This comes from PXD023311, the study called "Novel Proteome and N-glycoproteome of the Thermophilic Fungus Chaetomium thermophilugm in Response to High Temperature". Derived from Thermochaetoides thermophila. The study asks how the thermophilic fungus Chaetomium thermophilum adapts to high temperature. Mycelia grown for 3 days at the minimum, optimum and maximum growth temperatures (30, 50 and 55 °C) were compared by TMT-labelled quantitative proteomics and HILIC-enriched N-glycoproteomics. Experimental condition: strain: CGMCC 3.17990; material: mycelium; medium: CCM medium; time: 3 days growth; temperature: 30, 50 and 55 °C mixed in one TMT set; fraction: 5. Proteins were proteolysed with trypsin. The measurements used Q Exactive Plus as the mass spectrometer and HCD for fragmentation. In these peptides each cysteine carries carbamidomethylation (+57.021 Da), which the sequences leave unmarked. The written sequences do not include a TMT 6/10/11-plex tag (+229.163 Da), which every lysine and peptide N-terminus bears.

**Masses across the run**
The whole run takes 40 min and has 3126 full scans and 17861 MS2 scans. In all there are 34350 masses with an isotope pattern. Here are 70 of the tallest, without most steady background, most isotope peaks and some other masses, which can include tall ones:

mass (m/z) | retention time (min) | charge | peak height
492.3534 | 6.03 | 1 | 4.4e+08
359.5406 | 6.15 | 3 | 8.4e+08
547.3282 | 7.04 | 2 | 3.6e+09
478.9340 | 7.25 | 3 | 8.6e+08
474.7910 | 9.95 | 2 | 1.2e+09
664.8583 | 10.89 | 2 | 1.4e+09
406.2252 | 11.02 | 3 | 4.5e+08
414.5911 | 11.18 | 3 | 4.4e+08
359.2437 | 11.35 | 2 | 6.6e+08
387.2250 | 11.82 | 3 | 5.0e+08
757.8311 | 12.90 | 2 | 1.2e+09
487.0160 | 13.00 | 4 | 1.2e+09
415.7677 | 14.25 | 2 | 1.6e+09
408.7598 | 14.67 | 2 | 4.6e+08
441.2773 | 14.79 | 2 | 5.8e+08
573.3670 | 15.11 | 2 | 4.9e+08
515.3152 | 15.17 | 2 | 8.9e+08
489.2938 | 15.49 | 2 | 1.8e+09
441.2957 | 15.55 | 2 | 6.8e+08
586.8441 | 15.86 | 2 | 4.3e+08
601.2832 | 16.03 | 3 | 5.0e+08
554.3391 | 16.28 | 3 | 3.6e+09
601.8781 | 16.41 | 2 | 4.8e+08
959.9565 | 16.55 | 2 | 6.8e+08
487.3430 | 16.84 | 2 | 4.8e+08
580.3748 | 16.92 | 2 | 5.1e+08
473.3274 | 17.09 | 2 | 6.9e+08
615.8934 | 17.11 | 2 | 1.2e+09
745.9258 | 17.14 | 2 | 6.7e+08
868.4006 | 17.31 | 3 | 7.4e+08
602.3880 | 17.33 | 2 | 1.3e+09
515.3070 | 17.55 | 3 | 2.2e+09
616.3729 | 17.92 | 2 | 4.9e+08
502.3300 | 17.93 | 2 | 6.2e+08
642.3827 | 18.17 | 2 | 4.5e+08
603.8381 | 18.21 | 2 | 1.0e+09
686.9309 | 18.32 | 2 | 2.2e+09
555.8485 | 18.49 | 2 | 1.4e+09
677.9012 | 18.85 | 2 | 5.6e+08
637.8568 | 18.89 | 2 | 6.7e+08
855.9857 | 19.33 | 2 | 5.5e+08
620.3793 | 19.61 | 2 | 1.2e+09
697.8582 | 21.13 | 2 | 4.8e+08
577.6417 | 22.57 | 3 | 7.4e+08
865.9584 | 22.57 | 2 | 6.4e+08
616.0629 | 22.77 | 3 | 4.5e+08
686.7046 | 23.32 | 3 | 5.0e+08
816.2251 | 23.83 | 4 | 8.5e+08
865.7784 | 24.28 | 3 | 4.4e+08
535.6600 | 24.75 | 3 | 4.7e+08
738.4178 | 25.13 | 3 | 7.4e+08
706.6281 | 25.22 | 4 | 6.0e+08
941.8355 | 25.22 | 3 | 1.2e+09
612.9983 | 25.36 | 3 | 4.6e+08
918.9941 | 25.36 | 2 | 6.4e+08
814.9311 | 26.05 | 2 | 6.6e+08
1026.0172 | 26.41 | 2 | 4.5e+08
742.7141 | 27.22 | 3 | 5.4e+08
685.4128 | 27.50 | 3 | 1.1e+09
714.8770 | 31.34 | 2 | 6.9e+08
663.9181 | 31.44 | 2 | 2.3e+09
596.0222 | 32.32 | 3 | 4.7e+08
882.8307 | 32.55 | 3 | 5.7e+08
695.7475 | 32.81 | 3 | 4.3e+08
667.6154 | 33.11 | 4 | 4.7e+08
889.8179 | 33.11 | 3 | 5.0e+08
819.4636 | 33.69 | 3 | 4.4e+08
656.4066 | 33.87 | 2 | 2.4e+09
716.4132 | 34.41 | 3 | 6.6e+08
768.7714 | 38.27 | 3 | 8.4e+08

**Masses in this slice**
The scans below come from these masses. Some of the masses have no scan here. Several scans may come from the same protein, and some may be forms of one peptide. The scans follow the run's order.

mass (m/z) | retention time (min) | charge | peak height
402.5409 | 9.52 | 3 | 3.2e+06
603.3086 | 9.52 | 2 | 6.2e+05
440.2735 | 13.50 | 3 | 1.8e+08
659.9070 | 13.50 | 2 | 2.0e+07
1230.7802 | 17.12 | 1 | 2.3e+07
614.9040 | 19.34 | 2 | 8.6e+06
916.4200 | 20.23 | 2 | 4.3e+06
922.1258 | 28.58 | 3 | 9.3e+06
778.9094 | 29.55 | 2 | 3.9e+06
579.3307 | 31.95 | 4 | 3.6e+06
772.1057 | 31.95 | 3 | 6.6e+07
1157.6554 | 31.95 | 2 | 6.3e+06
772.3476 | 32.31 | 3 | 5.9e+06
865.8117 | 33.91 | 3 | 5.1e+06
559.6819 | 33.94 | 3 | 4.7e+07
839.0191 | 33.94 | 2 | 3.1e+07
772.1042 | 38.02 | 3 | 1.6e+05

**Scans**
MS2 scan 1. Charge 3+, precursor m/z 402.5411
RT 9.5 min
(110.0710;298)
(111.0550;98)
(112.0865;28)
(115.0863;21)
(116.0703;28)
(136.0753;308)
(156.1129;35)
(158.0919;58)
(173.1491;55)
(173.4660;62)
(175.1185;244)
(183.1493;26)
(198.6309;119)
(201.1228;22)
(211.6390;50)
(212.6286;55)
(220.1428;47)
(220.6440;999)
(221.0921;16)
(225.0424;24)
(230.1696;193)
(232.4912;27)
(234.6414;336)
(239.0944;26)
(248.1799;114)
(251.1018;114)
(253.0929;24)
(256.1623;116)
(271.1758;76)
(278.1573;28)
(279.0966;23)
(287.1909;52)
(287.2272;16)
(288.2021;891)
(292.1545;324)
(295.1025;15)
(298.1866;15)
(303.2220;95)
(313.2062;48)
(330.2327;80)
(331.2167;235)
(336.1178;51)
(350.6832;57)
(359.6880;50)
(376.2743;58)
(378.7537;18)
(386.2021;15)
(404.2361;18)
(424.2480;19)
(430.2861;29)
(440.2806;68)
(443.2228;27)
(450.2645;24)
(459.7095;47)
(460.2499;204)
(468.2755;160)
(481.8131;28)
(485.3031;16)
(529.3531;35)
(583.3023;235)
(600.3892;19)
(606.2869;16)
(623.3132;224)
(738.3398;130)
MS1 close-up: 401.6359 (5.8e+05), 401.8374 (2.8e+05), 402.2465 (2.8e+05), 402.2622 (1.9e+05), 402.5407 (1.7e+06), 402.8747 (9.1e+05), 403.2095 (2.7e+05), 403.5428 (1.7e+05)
Peak assignments: 175.1185 = y1 +R | 288.2021 = y2 +L | 460.2499 = y4 +GD | 623.3132 = y5 +Y | 738.3398 = y6 +D | 331.2167 = b1 +T | 468.2755 = b2 +H | 234.6414 = b2^2+ | 583.3023 = b3 +D | 292.1545 = b3^2+ | 459.7095 = b6^2+ +YGD | 158.0919 = y1-NH3 | 271.1758 = y2-NH3 | 386.2021 = y3-NH3 | 443.2228 = y4-NH3 | 606.2869 = y5-NH3 | 450.2645 = b2-H2O | 303.2220 = a1 | 440.2806 = a2 | 221.0921 = internal YG | 251.1018 = internal DY-CO | 253.0929 = internal HD | 279.0966 = internal DY | 336.1178 = internal DYG | 110.0710 = immonium H | 112.0865 = immonium R-NH3 | 136.0753 = immonium Y | 230.1696 = cleaved tag
Likeliest peptide: THDYGDLR
Assignment confidence: 0.99

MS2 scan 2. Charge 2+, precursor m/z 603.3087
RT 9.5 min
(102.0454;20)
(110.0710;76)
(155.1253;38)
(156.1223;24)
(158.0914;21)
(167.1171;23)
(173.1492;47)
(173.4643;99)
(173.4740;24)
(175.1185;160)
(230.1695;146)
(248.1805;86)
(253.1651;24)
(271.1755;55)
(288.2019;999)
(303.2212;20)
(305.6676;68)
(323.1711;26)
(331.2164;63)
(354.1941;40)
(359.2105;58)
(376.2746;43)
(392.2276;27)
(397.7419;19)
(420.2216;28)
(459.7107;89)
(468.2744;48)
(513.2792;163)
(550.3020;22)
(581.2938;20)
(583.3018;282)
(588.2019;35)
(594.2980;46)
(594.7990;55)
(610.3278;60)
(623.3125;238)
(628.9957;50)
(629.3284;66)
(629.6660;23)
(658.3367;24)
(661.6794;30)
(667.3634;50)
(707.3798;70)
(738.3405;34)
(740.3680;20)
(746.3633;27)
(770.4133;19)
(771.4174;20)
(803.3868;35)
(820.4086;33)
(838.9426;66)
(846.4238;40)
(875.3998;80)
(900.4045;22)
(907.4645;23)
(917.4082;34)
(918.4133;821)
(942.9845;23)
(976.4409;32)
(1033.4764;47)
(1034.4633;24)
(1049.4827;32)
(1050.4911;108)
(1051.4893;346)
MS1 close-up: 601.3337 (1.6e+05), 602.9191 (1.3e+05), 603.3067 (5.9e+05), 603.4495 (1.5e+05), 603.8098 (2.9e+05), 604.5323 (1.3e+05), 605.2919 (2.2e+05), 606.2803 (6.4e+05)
Same neutral mass as scan 1, at another charge and at about the same time. Shared peaks include that scan's b1, b2, b3, b6^2+, y1, y2, y5 and y6.
Peak assignments: 175.1185 = y1 +R | 288.2019 = y2 +L | 623.3125 = y5 +YGD | 738.3405 = y6 +D | 875.3998 = y7 +H | 331.2164 = b1 +T | 468.2744 = b2 +H | 583.3018 = b3 +D | 746.3633 = b4 +Y | 803.3868 = b5 +G | 918.4133 = b6 +D | 459.7107 = b6^2+ | 158.0914 = y1-NH3 | 271.1755 = y2-NH3 | 900.4045 = b6-H2O | 303.2212 = a1 | 594.2980 = prec-H2O^2+ | 594.7990 = prec-NH3^2+ | 110.0710 = immonium H | 230.1695 = cleaved tag
Likeliest peptide: THDYGDLR
Assignment confidence: 0.99

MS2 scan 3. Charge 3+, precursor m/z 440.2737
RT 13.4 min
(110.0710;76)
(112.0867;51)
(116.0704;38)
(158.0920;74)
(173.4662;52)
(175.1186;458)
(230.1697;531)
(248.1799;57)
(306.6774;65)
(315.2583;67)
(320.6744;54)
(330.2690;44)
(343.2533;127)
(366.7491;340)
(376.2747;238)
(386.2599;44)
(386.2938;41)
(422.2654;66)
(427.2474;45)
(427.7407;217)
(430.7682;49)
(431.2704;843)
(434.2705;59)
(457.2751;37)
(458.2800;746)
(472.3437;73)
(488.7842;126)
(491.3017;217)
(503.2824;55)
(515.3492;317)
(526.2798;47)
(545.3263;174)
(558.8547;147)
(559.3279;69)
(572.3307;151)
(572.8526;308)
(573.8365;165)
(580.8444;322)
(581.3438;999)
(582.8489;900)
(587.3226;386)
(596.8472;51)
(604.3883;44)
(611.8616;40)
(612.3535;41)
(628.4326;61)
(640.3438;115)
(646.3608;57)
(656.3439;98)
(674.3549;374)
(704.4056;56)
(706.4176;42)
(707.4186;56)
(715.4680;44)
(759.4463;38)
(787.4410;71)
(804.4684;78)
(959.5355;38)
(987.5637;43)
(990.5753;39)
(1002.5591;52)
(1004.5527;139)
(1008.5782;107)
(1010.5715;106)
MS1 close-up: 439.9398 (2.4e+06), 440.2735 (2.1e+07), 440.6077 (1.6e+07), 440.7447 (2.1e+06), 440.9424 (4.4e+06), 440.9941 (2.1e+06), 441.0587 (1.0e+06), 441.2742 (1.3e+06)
Peak assignments: 175.1186 = y1 +R | 366.7491 = y4^2+ +SIK | 431.2704 = y5^2+ +E | 488.7842 = y6^2+ +D | 343.2533 = b1 +L | 458.2800 = b2 +D | 587.3226 = b3 +E | 674.3549 = b4 +S | 787.4410 = b5 +I | 572.8526 = b6^2+ +K | 158.0920 = y1-NH3 | 515.3492 = y2-NH3 | 628.4326 = y3-NH3 | 715.4680 = y4-NH3 | 422.2654 = y5-H2O^2+ | 959.5355 = y6-NH3 | 656.3439 = b4-H2O | 315.2583 = a1 | 559.3279 = a3 | 646.3608 = a4 | 759.4463 = a5 | 434.2705 = prec-H2O^3+ | 112.0867 = immonium R-NH3 | 230.1697 = cleaved tag
Likeliest peptide: LDESIKR
Assignment confidence: 0.99

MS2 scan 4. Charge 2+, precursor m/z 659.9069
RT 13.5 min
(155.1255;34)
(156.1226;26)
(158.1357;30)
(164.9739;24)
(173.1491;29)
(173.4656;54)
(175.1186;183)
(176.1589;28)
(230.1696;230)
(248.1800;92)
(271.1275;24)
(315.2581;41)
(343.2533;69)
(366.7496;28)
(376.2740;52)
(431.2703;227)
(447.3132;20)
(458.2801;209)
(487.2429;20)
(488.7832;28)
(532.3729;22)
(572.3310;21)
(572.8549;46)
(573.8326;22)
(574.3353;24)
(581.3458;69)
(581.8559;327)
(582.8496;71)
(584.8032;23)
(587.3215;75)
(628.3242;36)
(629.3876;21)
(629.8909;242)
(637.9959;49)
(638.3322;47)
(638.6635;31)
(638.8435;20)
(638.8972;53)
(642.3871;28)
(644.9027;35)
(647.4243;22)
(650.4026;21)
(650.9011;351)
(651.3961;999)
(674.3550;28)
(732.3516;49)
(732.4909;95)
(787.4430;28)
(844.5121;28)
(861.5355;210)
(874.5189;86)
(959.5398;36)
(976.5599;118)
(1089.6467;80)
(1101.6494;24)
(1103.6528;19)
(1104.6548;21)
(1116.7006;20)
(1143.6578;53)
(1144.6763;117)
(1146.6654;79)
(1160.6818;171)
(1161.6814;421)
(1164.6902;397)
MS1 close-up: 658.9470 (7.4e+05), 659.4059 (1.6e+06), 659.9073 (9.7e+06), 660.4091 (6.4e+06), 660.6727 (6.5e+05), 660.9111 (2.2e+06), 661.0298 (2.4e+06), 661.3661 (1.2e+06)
Same neutral mass as scan 3, at another charge and at about the same time. The peaks in common include that scan's b3, b4, b5, b6^2+, y1, y4^2+, y5^2+ and y6^2+.
Peak assignments: 175.1186 = y1 +R | 532.3729 = y2 +K | 732.4909 = y4 +SI | 366.7496 = y4^2+ | 861.5355 = y5 +E | 431.2703 = y5^2+ | 976.5599 = y6 +D | 488.7832 = y6^2+ | 343.2533 = b1 +L | 458.2801 = b2 +D | 587.3215 = b3 +E | 674.3550 = b4 +S | 787.4430 = b5 +I | 572.8549 = b6^2+ +K | 844.5121 = y5-NH3 | 959.5398 = y6-NH3 | 315.2581 = a1 | 650.9011 = prec-H2O^2+ | 651.3961 = prec-NH3^2+ | 230.1696 = cleaved tag
Likeliest peptide: LDESIKR
Assignment confidence: 0.98

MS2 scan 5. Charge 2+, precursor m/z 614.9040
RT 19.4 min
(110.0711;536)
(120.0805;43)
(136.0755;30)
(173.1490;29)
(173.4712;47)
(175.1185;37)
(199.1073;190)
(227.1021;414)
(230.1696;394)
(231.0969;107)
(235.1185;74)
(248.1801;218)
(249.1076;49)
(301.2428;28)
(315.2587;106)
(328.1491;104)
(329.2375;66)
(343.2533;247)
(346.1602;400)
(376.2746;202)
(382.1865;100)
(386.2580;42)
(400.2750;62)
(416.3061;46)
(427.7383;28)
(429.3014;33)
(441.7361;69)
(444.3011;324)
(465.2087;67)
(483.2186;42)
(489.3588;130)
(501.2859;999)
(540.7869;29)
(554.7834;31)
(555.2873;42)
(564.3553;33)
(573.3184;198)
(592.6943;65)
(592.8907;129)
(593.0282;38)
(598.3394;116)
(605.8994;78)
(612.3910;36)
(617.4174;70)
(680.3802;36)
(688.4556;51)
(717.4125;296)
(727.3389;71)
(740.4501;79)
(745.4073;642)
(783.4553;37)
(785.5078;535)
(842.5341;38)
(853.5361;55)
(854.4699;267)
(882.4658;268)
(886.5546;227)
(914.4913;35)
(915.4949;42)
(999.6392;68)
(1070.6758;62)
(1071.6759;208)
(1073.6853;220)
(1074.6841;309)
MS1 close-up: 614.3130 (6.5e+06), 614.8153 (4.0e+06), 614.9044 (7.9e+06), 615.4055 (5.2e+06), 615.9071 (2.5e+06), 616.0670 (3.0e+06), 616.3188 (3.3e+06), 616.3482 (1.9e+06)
Peak assignments: 376.2746 = y1 +K | 489.3588 = y2 +L | 617.4174 = y3 +Q | 688.4556 = y4 +A | 785.5078 = y5 +P | 886.5546 = y6 +T | 343.2533 = b1 +L | 444.3011 = b2 +T | 612.3910 = b4 +PA | 740.4501 = b5 +Q | 853.5361 = b6 +L | 315.2587 = a1 | 416.3061 = a2 | 605.8994 = prec-H2O^2+ | 230.1696 = cleaved tag
Likeliest peptide: LTPAQLK
Assignment confidence: 0.99

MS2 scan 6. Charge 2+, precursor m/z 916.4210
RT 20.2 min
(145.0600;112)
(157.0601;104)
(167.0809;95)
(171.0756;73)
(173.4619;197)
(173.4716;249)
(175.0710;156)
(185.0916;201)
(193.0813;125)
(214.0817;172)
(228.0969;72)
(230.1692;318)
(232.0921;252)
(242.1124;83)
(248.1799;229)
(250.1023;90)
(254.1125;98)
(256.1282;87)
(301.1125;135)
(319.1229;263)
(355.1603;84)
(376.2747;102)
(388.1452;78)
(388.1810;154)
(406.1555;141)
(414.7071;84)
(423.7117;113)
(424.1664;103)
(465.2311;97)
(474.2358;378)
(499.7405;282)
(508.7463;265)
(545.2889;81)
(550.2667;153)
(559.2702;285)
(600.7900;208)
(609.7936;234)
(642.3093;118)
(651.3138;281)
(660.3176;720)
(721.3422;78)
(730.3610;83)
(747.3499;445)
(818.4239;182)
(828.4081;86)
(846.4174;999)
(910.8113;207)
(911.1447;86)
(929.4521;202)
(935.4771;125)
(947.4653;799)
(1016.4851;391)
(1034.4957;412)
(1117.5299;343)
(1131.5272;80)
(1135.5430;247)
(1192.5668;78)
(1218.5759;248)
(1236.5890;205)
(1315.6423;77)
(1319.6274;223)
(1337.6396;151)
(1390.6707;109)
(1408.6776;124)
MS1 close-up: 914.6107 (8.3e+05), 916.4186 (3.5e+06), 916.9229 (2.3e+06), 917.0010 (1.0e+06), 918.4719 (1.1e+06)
Peak assignments: 193.0813 = y2 +SS | 250.1023 = y3 +G | 424.1664 = y5 +SS | 545.2889 = b2 +WE | 660.3176 = b3 +D | 747.3499 = b4 +S | 846.4174 = b5 +V | 947.4653 = b6 +T | 1034.4957 = b7 +S | 1135.5430 = b8 +T | 1236.5890 = b9 +T | 1337.6396 = b10 +T | 1408.6776 = b11 +A | 175.0710 = y2-H2O | 232.0921 = y3-H2O | 319.1229 = y4-H2O | 406.1555 = y5-H2O | 642.3093 = b3-H2O | 828.4081 = b5-H2O | 929.4521 = b6-H2O | 1016.4851 = b7-H2O | 1117.5299 = b8-H2O | 1218.5759 = b9-H2O | 1319.6274 = b10-H2O | 1390.6707 = b11-H2O | 818.4239 = a5 | 145.0600 = internal SG | 230.1692 = cleaved tag
Likeliest peptide: WEDSVTSTTTASSGSS
Assignment confidence: 0.99

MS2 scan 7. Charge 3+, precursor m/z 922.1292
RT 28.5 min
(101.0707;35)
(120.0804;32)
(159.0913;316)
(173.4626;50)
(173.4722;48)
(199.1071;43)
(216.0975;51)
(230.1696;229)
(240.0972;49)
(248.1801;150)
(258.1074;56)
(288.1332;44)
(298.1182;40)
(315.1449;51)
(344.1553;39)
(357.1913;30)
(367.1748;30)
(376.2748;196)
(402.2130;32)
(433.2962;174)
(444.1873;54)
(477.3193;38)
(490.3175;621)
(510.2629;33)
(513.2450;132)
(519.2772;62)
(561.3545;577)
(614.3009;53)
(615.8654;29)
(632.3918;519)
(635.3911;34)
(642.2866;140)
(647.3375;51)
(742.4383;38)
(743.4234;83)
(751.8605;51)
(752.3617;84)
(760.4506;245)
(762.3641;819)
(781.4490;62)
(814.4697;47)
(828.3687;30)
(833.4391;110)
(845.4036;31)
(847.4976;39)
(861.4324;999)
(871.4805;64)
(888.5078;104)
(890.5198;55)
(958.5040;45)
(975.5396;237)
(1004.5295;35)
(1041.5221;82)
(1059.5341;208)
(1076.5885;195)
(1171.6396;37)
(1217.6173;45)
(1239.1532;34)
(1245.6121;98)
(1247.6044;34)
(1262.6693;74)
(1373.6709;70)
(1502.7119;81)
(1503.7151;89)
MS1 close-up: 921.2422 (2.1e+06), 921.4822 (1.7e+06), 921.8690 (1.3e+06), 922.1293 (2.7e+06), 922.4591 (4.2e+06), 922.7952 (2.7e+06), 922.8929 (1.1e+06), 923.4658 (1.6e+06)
Peak assignments: 376.2748 = y1 +K | 433.2962 = y2 +G | 490.3175 = y3 +G | 561.3545 = y4 +A | 632.3918 = y5 +A | 760.4506 = y6 +Q | 888.5078 = y7 +Q | 975.5396 = y8 +S | 1076.5885 = y9 +T | 1262.6693 = y10 +W | 519.2772 = b3 +TGM | 647.3375 = b4 +Q | 762.3641 = b5 +D | 861.4324 = b6 +V | 1059.5341 = b8 +PT | 1245.6121 = b9 +W | 1373.6709 = b10 +Q | 1502.7119 = b11 +E | 743.4234 = y6-NH3 | 871.4805 = y7-NH3 | 1041.5221 = b8-H2O | 833.4391 = a6 | 1217.6173 = a9 | 199.1071 = internal PT | 216.0975 = internal SQ | 240.0972 = internal QE-H2O | 258.1074 = internal QE | 288.1332 = internal TW | 315.1449 = internal WQ | 344.1553 = internal SQQ | 444.1873 = internal WQE | 513.2450 = internal PTWQ | 642.2866 = internal PTWQE | 828.3687 = internal PTWQEW | 101.0707 = immonium Q | 159.0913 = immonium W | 230.1696 = cleaved tag | 1503.7151 = b11 isotope
Likeliest peptide: TGMQDVPTWQEWTSQQAAGGK
Assignment confidence: 0.99

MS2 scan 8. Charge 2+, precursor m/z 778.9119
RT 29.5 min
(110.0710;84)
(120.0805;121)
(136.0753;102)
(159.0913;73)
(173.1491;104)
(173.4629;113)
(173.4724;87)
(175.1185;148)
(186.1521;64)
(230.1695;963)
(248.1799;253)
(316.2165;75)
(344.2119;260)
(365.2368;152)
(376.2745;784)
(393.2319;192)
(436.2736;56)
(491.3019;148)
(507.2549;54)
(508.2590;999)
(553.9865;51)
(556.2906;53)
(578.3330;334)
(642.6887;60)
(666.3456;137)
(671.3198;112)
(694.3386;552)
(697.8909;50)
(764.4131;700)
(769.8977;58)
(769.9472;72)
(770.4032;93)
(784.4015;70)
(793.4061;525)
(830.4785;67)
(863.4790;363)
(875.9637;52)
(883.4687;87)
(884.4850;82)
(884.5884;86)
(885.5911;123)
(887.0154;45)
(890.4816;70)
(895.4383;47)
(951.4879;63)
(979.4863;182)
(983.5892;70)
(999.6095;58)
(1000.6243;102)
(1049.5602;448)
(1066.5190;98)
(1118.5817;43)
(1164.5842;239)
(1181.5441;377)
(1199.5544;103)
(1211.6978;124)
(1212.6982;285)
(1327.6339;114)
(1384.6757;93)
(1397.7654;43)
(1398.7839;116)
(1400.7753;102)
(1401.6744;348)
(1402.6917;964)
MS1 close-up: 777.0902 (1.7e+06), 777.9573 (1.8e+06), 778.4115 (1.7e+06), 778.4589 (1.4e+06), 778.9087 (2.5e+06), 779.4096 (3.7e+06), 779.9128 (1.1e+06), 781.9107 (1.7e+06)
Peak assignments: 376.2745 = y1 +K | 491.3019 = y2 +D | 578.3330 = y3 +S | 764.4131 = y4 +W | 863.4790 = y5 +V | 1049.5602 = y6 +W | 1164.5842 = y7 +D | 393.2319 = b1 +Y | 508.2590 = b2 +D | 694.3386 = b3 +W | 793.4061 = b4 +V | 979.4863 = b5 +W | 1066.5190 = b6 +S | 1181.5441 = b7 +D | 365.2368 = a1 | 666.3456 = a3 | 951.4879 = a5 | 769.8977 = prec-H2O^2+ | 770.4032 = prec-NH3^2+ | 136.0753 = immonium Y | 159.0913 = immonium W | 230.1695 = cleaved tag
Likeliest peptide: YDWVWSDK
Assignment confidence: 0.99
Another precursor seems to contribute: NPDDIVITLAVR (2+, m/z 777.95): 175.1185 = y1 | 556.2906 = b3 | 671.3198 = b4 | 784.4015 = b5 | 883.4687 = b6 | 884.5884 = y8 | 1211.6978 = y11

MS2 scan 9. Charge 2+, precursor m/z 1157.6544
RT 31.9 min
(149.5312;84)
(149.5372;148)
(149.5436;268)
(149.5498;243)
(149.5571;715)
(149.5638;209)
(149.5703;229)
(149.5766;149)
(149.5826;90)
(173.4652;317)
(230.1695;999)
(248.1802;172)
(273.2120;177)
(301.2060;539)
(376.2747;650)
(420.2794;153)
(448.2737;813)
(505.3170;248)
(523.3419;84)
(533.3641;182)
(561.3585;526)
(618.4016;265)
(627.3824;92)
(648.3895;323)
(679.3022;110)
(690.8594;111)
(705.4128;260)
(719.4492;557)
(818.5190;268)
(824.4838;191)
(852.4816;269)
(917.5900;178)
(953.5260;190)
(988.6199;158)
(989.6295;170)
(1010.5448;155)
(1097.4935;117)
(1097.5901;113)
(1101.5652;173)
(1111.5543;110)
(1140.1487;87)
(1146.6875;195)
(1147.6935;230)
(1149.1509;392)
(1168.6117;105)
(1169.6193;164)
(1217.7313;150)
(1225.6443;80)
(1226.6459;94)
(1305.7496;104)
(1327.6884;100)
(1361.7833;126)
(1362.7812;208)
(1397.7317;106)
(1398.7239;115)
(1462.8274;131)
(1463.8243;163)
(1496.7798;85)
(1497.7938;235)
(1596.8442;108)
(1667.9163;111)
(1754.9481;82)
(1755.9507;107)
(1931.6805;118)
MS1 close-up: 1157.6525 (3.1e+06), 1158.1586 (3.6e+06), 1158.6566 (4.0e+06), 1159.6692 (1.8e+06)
Peak assignments: 376.2747 = y1 +K | 505.3170 = y2 +E | 618.4016 = y3 +L | 719.4492 = y4 +T | 818.5190 = y5 +V | 917.5900 = y6 +V | 988.6199 = y7 +A | 1146.6875 = y9 +GT | 1217.7313 = y10 +A | 1361.7833 = y12 +GS | 1462.8274 = y13 +T | 301.2060 = b1 +A | 448.2737 = b2 +F | 561.3585 = b3 +I | 648.3895 = b4 +S | 705.4128 = b5 +G | 852.4816 = b6 +F | 953.5260 = b7 +T | 1010.5448 = b8 +G | 1097.5901 = b9 +S | 1168.6117 = b10 +A | 1225.6443 = b11 +G | 1397.7317 = b13 +TA | 1496.7798 = b14 +V | 273.2120 = a1 | 420.2794 = a2 | 533.3641 = a3 | 824.4838 = a6 | 1149.1509 = prec-NH3^2+ | 230.1695 = cleaved tag | 989.6295 = y7 isotope | 1147.6935 = y9 isotope | 1226.6459 = b11 isotope | 1362.7812 = y12 isotope | 1398.7239 = b13 isotope | 1463.8243 = y13 isotope
Likeliest peptide: AFISGFTGSAGTAVVTLEK
Assignment confidence: 0.99

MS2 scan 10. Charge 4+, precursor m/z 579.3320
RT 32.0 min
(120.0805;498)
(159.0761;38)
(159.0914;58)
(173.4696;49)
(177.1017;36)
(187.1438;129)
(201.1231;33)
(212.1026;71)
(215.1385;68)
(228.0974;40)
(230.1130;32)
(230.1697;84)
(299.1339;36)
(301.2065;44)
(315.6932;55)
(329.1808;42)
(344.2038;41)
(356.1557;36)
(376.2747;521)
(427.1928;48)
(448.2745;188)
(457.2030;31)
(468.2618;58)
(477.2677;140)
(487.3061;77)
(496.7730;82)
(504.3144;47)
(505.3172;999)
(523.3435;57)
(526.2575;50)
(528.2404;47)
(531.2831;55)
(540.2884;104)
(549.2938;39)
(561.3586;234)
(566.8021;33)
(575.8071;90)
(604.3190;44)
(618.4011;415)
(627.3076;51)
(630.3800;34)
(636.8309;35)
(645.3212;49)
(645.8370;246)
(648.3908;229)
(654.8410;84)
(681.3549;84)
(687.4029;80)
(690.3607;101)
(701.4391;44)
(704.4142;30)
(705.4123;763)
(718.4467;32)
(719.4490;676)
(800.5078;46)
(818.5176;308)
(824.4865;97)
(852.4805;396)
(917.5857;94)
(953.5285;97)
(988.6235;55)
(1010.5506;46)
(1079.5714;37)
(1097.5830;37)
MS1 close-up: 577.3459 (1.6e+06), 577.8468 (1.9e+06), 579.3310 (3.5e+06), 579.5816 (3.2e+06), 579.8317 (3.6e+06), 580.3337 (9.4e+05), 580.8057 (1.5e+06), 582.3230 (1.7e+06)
The same neutral mass as scan 9, in a different charge state and at about the same time. Recurring here: that scan's b9, y1, y2, y3, y4, y5, y6 and y7.
Peak assignments: 376.2747 = y1 +K | 505.3172 = y2 +E | 618.4011 = y3 +L | 719.4490 = y4 +T | 818.5176 = y5 +V | 917.5857 = y6 +V | 988.6235 = y7 +A | 301.2065 = b1 +A | 448.2745 = b2 +F | 561.3586 = b3 +I | 648.3908 = b4 +S | 705.4123 = b5 +G | 852.4805 = b6 +F | 953.5285 = b7 +T | 1010.5506 = b8 +G | 1097.5830 = b9 +S | 487.3061 = y2-H2O | 701.4391 = y4-H2O | 800.5078 = y5-H2O | 630.3800 = b4-H2O | 687.4029 = b5-H2O | 1079.5714 = b9-H2O | 824.4865 = a6 | 159.0761 = internal TG | 187.1438 = internal TL-CO | 201.1231 = internal IS | 212.1026 = internal AGT-H2O | 215.1385 = internal TL | 230.1130 = internal AGT | 329.1808 = internal GTAV | 120.0805 = immonium F | 230.1697 = cleaved tag
Likeliest peptide: AFISGFTGSAGTAVVTLEK
Assignment confidence: 0.99

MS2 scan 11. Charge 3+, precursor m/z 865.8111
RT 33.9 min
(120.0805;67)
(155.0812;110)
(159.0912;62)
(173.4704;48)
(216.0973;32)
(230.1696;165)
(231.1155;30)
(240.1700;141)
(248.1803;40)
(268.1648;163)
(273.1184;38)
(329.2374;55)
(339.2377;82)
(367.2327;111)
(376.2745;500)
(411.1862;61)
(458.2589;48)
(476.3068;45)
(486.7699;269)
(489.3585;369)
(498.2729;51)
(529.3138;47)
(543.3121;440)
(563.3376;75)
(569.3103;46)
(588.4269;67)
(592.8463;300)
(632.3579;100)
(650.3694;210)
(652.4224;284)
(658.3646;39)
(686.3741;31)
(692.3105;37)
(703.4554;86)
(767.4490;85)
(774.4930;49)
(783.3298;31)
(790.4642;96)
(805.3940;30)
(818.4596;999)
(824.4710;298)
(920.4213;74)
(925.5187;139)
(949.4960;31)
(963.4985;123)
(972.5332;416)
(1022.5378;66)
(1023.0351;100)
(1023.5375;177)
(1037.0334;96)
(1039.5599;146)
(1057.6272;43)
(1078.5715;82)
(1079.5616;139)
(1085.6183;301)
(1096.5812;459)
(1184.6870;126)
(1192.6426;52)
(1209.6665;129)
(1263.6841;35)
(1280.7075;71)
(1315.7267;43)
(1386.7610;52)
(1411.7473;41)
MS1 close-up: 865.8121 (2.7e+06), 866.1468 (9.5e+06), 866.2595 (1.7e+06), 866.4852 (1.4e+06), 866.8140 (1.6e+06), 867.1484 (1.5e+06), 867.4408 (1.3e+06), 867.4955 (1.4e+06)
Peak assignments: 376.2745 = y1 +K | 489.3585 = y2 +L | 652.4224 = y3 +Y | 767.4490 = y4 +D | 824.4710 = y5 +G | 925.5187 = y6 +T | 1039.5599 = y7 +N | 1096.5812 = y8 +G | 1209.6665 = y9 +I | 1280.7075 = y10 +A | 1411.7473 = y11 +M | 329.2374 = b1 +V | 476.3068 = b2 +F | 563.3376 = b3 +S | 650.3694 = b4 +S | 818.4596 = b6 +PA | 972.5332 = b8 +PG | 1085.6183 = b9 +L | 1184.6870 = b10 +V | 1315.7267 = b11 +M | 1386.7610 = b12 +A | 1022.5378 = y7-NH3 | 1078.5715 = y8-H2O | 1079.5616 = y8-NH3 | 1192.6426 = y9-NH3 | 1263.6841 = y10-NH3 | 632.3579 = b4-H2O | 790.4642 = a6 | 1057.6272 = a9 | 155.0812 = internal PG | 216.0973 = internal NT | 231.1155 = internal VM | 268.1648 = internal PGL | 273.1184 = internal GNT | 367.2327 = internal PGLV | 498.2729 = internal PGLVM | 569.3103 = internal PGLVMA | 120.0805 = immonium F | 230.1696 = cleaved tag
Likeliest peptide: VFSSPAPGLVMAIGNTGDYLK
Assignment confidence: 0.99

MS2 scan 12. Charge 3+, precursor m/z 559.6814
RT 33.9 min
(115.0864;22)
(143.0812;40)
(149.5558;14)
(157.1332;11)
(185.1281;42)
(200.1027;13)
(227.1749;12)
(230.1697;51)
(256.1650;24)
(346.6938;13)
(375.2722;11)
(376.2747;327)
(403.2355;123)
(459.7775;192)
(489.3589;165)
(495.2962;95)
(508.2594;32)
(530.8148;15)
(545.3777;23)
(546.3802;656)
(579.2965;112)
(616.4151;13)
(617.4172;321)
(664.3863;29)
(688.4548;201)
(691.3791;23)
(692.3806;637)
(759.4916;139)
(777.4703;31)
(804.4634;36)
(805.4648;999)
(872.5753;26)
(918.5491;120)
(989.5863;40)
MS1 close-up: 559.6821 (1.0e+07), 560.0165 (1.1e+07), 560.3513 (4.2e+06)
Peak assignments: 376.2747 = y1 +K | 489.3589 = y2 +L | 546.3802 = y3 +G | 617.4172 = y4 +A | 688.4548 = y5 +A | 759.4916 = y6 +A | 872.5753 = y7 +I | 508.2594 = b2 +YD | 579.2965 = b3 +A | 692.3806 = b4 +L | 805.4648 = b5 +I | 918.5491 = b6 +I | 989.5863 = b7 +A | 664.3863 = a4 | 777.4703 = a5 | 115.0864 = internal AA-CO | 143.0812 = internal AA | 157.1332 = internal AL-CO | 185.1281 = internal AL | 200.1027 = internal AAG | 227.1749 = internal LI | 256.1650 = internal IAA | 230.1697 = cleaved tag
Likeliest peptide: YDALIIAAAGLK
Assignment confidence: 0.99

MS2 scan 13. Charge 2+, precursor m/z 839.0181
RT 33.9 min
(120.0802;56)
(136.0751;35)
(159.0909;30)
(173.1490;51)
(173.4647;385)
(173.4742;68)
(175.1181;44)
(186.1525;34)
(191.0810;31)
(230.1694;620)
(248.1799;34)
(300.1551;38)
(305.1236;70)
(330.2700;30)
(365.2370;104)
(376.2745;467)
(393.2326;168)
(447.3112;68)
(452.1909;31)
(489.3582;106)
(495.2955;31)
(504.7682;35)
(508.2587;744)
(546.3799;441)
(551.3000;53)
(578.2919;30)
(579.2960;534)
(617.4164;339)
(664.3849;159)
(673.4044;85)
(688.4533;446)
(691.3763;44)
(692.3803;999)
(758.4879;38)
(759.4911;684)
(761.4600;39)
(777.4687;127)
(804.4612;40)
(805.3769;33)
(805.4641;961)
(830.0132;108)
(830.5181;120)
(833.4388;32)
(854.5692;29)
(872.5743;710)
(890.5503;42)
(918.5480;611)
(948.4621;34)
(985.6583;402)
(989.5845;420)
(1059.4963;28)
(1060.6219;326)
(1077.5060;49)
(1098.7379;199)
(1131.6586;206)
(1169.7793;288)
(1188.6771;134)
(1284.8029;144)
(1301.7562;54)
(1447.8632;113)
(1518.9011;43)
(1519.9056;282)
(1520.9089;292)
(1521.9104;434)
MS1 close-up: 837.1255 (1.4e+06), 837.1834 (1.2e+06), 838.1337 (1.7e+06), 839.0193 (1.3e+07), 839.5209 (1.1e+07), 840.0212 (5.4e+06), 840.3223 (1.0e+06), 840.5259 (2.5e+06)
Same neutral mass as scan 12, at another charge and at about the same time. Shared peaks include that scan's b7, y1, y2, y3, y4, y5, y6 and y7.
Peak assignments: 376.2745 = y1 +K | 489.3582 = y2 +L | 546.3799 = y3 +G | 617.4164 = y4 +A | 688.4533 = y5 +A | 759.4911 = y6 +A | 872.5743 = y7 +I | 985.6583 = y8 +I | 1098.7379 = y9 +L | 1169.7793 = y10 +A | 1284.8029 = y11 +D | 393.2326 = b1 +Y | 508.2587 = b2 +D | 579.2960 = b3 +A | 692.3803 = b4 +L | 805.4641 = b5 +I | 918.5480 = b6 +I | 989.5845 = b7 +A | 1060.6219 = b8 +A | 1131.6586 = b9 +A | 1188.6771 = b10 +G | 1301.7562 = b11 +L | 365.2370 = a1 | 551.3000 = a3 | 664.3849 = a4 | 777.4687 = a5 | 890.5503 = a6 | 830.0132 = prec-H2O^2+ | 300.1551 = internal DAL | 136.0751 = immonium Y | 230.1694 = cleaved tag | 830.5181 = prec-H2O^2+ isotope
Likeliest peptide: YDALIIAAAGLK
Assignment confidence: 0.99

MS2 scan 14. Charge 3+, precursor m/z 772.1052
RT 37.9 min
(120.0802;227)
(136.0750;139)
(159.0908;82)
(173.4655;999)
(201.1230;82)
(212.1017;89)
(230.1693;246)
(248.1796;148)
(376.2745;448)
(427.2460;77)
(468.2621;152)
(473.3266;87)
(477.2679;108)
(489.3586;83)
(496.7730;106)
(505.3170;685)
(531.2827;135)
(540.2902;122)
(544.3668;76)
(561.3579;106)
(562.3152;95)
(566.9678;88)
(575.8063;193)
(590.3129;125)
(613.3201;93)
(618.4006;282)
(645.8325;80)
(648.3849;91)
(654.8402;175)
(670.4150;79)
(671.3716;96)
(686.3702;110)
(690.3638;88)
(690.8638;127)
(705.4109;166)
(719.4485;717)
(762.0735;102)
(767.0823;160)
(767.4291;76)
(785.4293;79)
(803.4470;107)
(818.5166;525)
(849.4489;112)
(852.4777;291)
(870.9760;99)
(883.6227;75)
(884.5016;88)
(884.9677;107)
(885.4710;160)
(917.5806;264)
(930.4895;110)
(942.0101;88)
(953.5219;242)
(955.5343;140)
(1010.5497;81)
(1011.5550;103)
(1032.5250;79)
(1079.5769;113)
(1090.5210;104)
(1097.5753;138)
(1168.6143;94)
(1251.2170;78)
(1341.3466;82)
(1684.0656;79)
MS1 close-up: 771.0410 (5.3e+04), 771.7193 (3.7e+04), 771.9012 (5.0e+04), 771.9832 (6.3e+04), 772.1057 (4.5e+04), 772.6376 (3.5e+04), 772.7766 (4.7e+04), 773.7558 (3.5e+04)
The same neutral mass as scan 9, at another charge, but 6 min later. The peaks in common include that scan's b9, b10, y1, y2, y3, y4, y5 and y6.
Peak assignments: 376.2745 = y1 +K | 505.3170 = y2 +E | 618.4006 = y3 +L | 719.4485 = y4 +T | 818.5166 = y5 +V | 917.5806 = y6 +V | 561.3579 = b3 +AFI | 648.3849 = b4 +S | 705.4109 = b5 +G | 852.4777 = b6 +F | 953.5219 = b7 +T | 1010.5497 = b8 +G | 1097.5753 = b9 +S | 1168.6143 = b10 +A | 1079.5769 = b9-H2O | 201.1230 = internal IS | 120.0802 = immonium F | 230.1693 = cleaved tag | 1011.5550 = b8 isotope
Likeliest peptide: AFISGFTGSAGTAVVTLEK
Assignment confidence: 0.99

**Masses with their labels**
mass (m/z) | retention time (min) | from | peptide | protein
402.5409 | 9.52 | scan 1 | THDYGDLR | Insecticidal crystal toxin domain-containing protein (G0RZ25)
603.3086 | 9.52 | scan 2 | THDYGDLR | Insecticidal crystal toxin domain-containing protein (G0RZ25)
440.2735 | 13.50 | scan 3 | LDESIKR | Probable Xaa-Pro aminopeptidase P (G0S4E0)
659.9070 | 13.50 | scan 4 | LDESIKR | Probable Xaa-Pro aminopeptidase P (G0S4E0)
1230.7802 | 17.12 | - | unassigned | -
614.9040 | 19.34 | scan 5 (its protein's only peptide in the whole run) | LTPAQLK | Translation initiation factor eIF2B subunit delta (G0S811) (rests on one peptide)
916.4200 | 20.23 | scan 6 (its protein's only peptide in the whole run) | WEDSVTSTTTASSGSS | Histone transcription regulator 3 homolog (G0S723) (rests on one peptide)
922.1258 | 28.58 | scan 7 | TGMQDVPTWQEWTSQQAAGGK | Probable Xaa-Pro aminopeptidase P (G0S4E0)
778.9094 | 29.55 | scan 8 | YDWVWSDK | Insecticidal crystal toxin domain-containing protein (G0RZ25)
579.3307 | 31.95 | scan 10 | AFISGFTGSAGTAVVTLEK | Probable Xaa-Pro aminopeptidase P (G0S4E0)
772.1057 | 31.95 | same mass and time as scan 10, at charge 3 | AFISGFTGSAGTAVVTLEK | Probable Xaa-Pro aminopeptidase P (G0S4E0)
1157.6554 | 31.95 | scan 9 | AFISGFTGSAGTAVVTLEK | Probable Xaa-Pro aminopeptidase P (G0S4E0)
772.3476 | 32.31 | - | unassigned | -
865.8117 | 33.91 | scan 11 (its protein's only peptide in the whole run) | VFSSPAPGLVMAIGNTGDYLK | Vacuolar protein sorting/targeting protein 10 (G0S0A2) (rests on one peptide)
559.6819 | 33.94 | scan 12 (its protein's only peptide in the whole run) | YDALIIAAAGLK | Porphobilinogen deaminase (G0S786) (rests on one peptide)
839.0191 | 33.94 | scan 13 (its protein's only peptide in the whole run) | YDALIIAAAGLK | Porphobilinogen deaminase (G0S786) (rests on one peptide)
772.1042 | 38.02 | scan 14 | AFISGFTGSAGTAVVTLEK | Probable Xaa-Pro aminopeptidase P (G0S4E0)

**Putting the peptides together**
- Scans 1, 2 and 8: 2 peptides of Insecticidal crystal toxin domain-containing protein (CTHT_0001460, G0RZ25, Chaetomium thermophilum). These scans cover residues 5-12 and 88-95 of its 404 residues.
- Scans 3, 4, 7, 9, 10 and 14: 3 peptides of Probable Xaa-Pro aminopeptidase P (CTHT_0022480, G0S4E0, Chaetomium thermophilum). These scans cover residues 145-163, 189-209 and 226-232 of its 714 residues.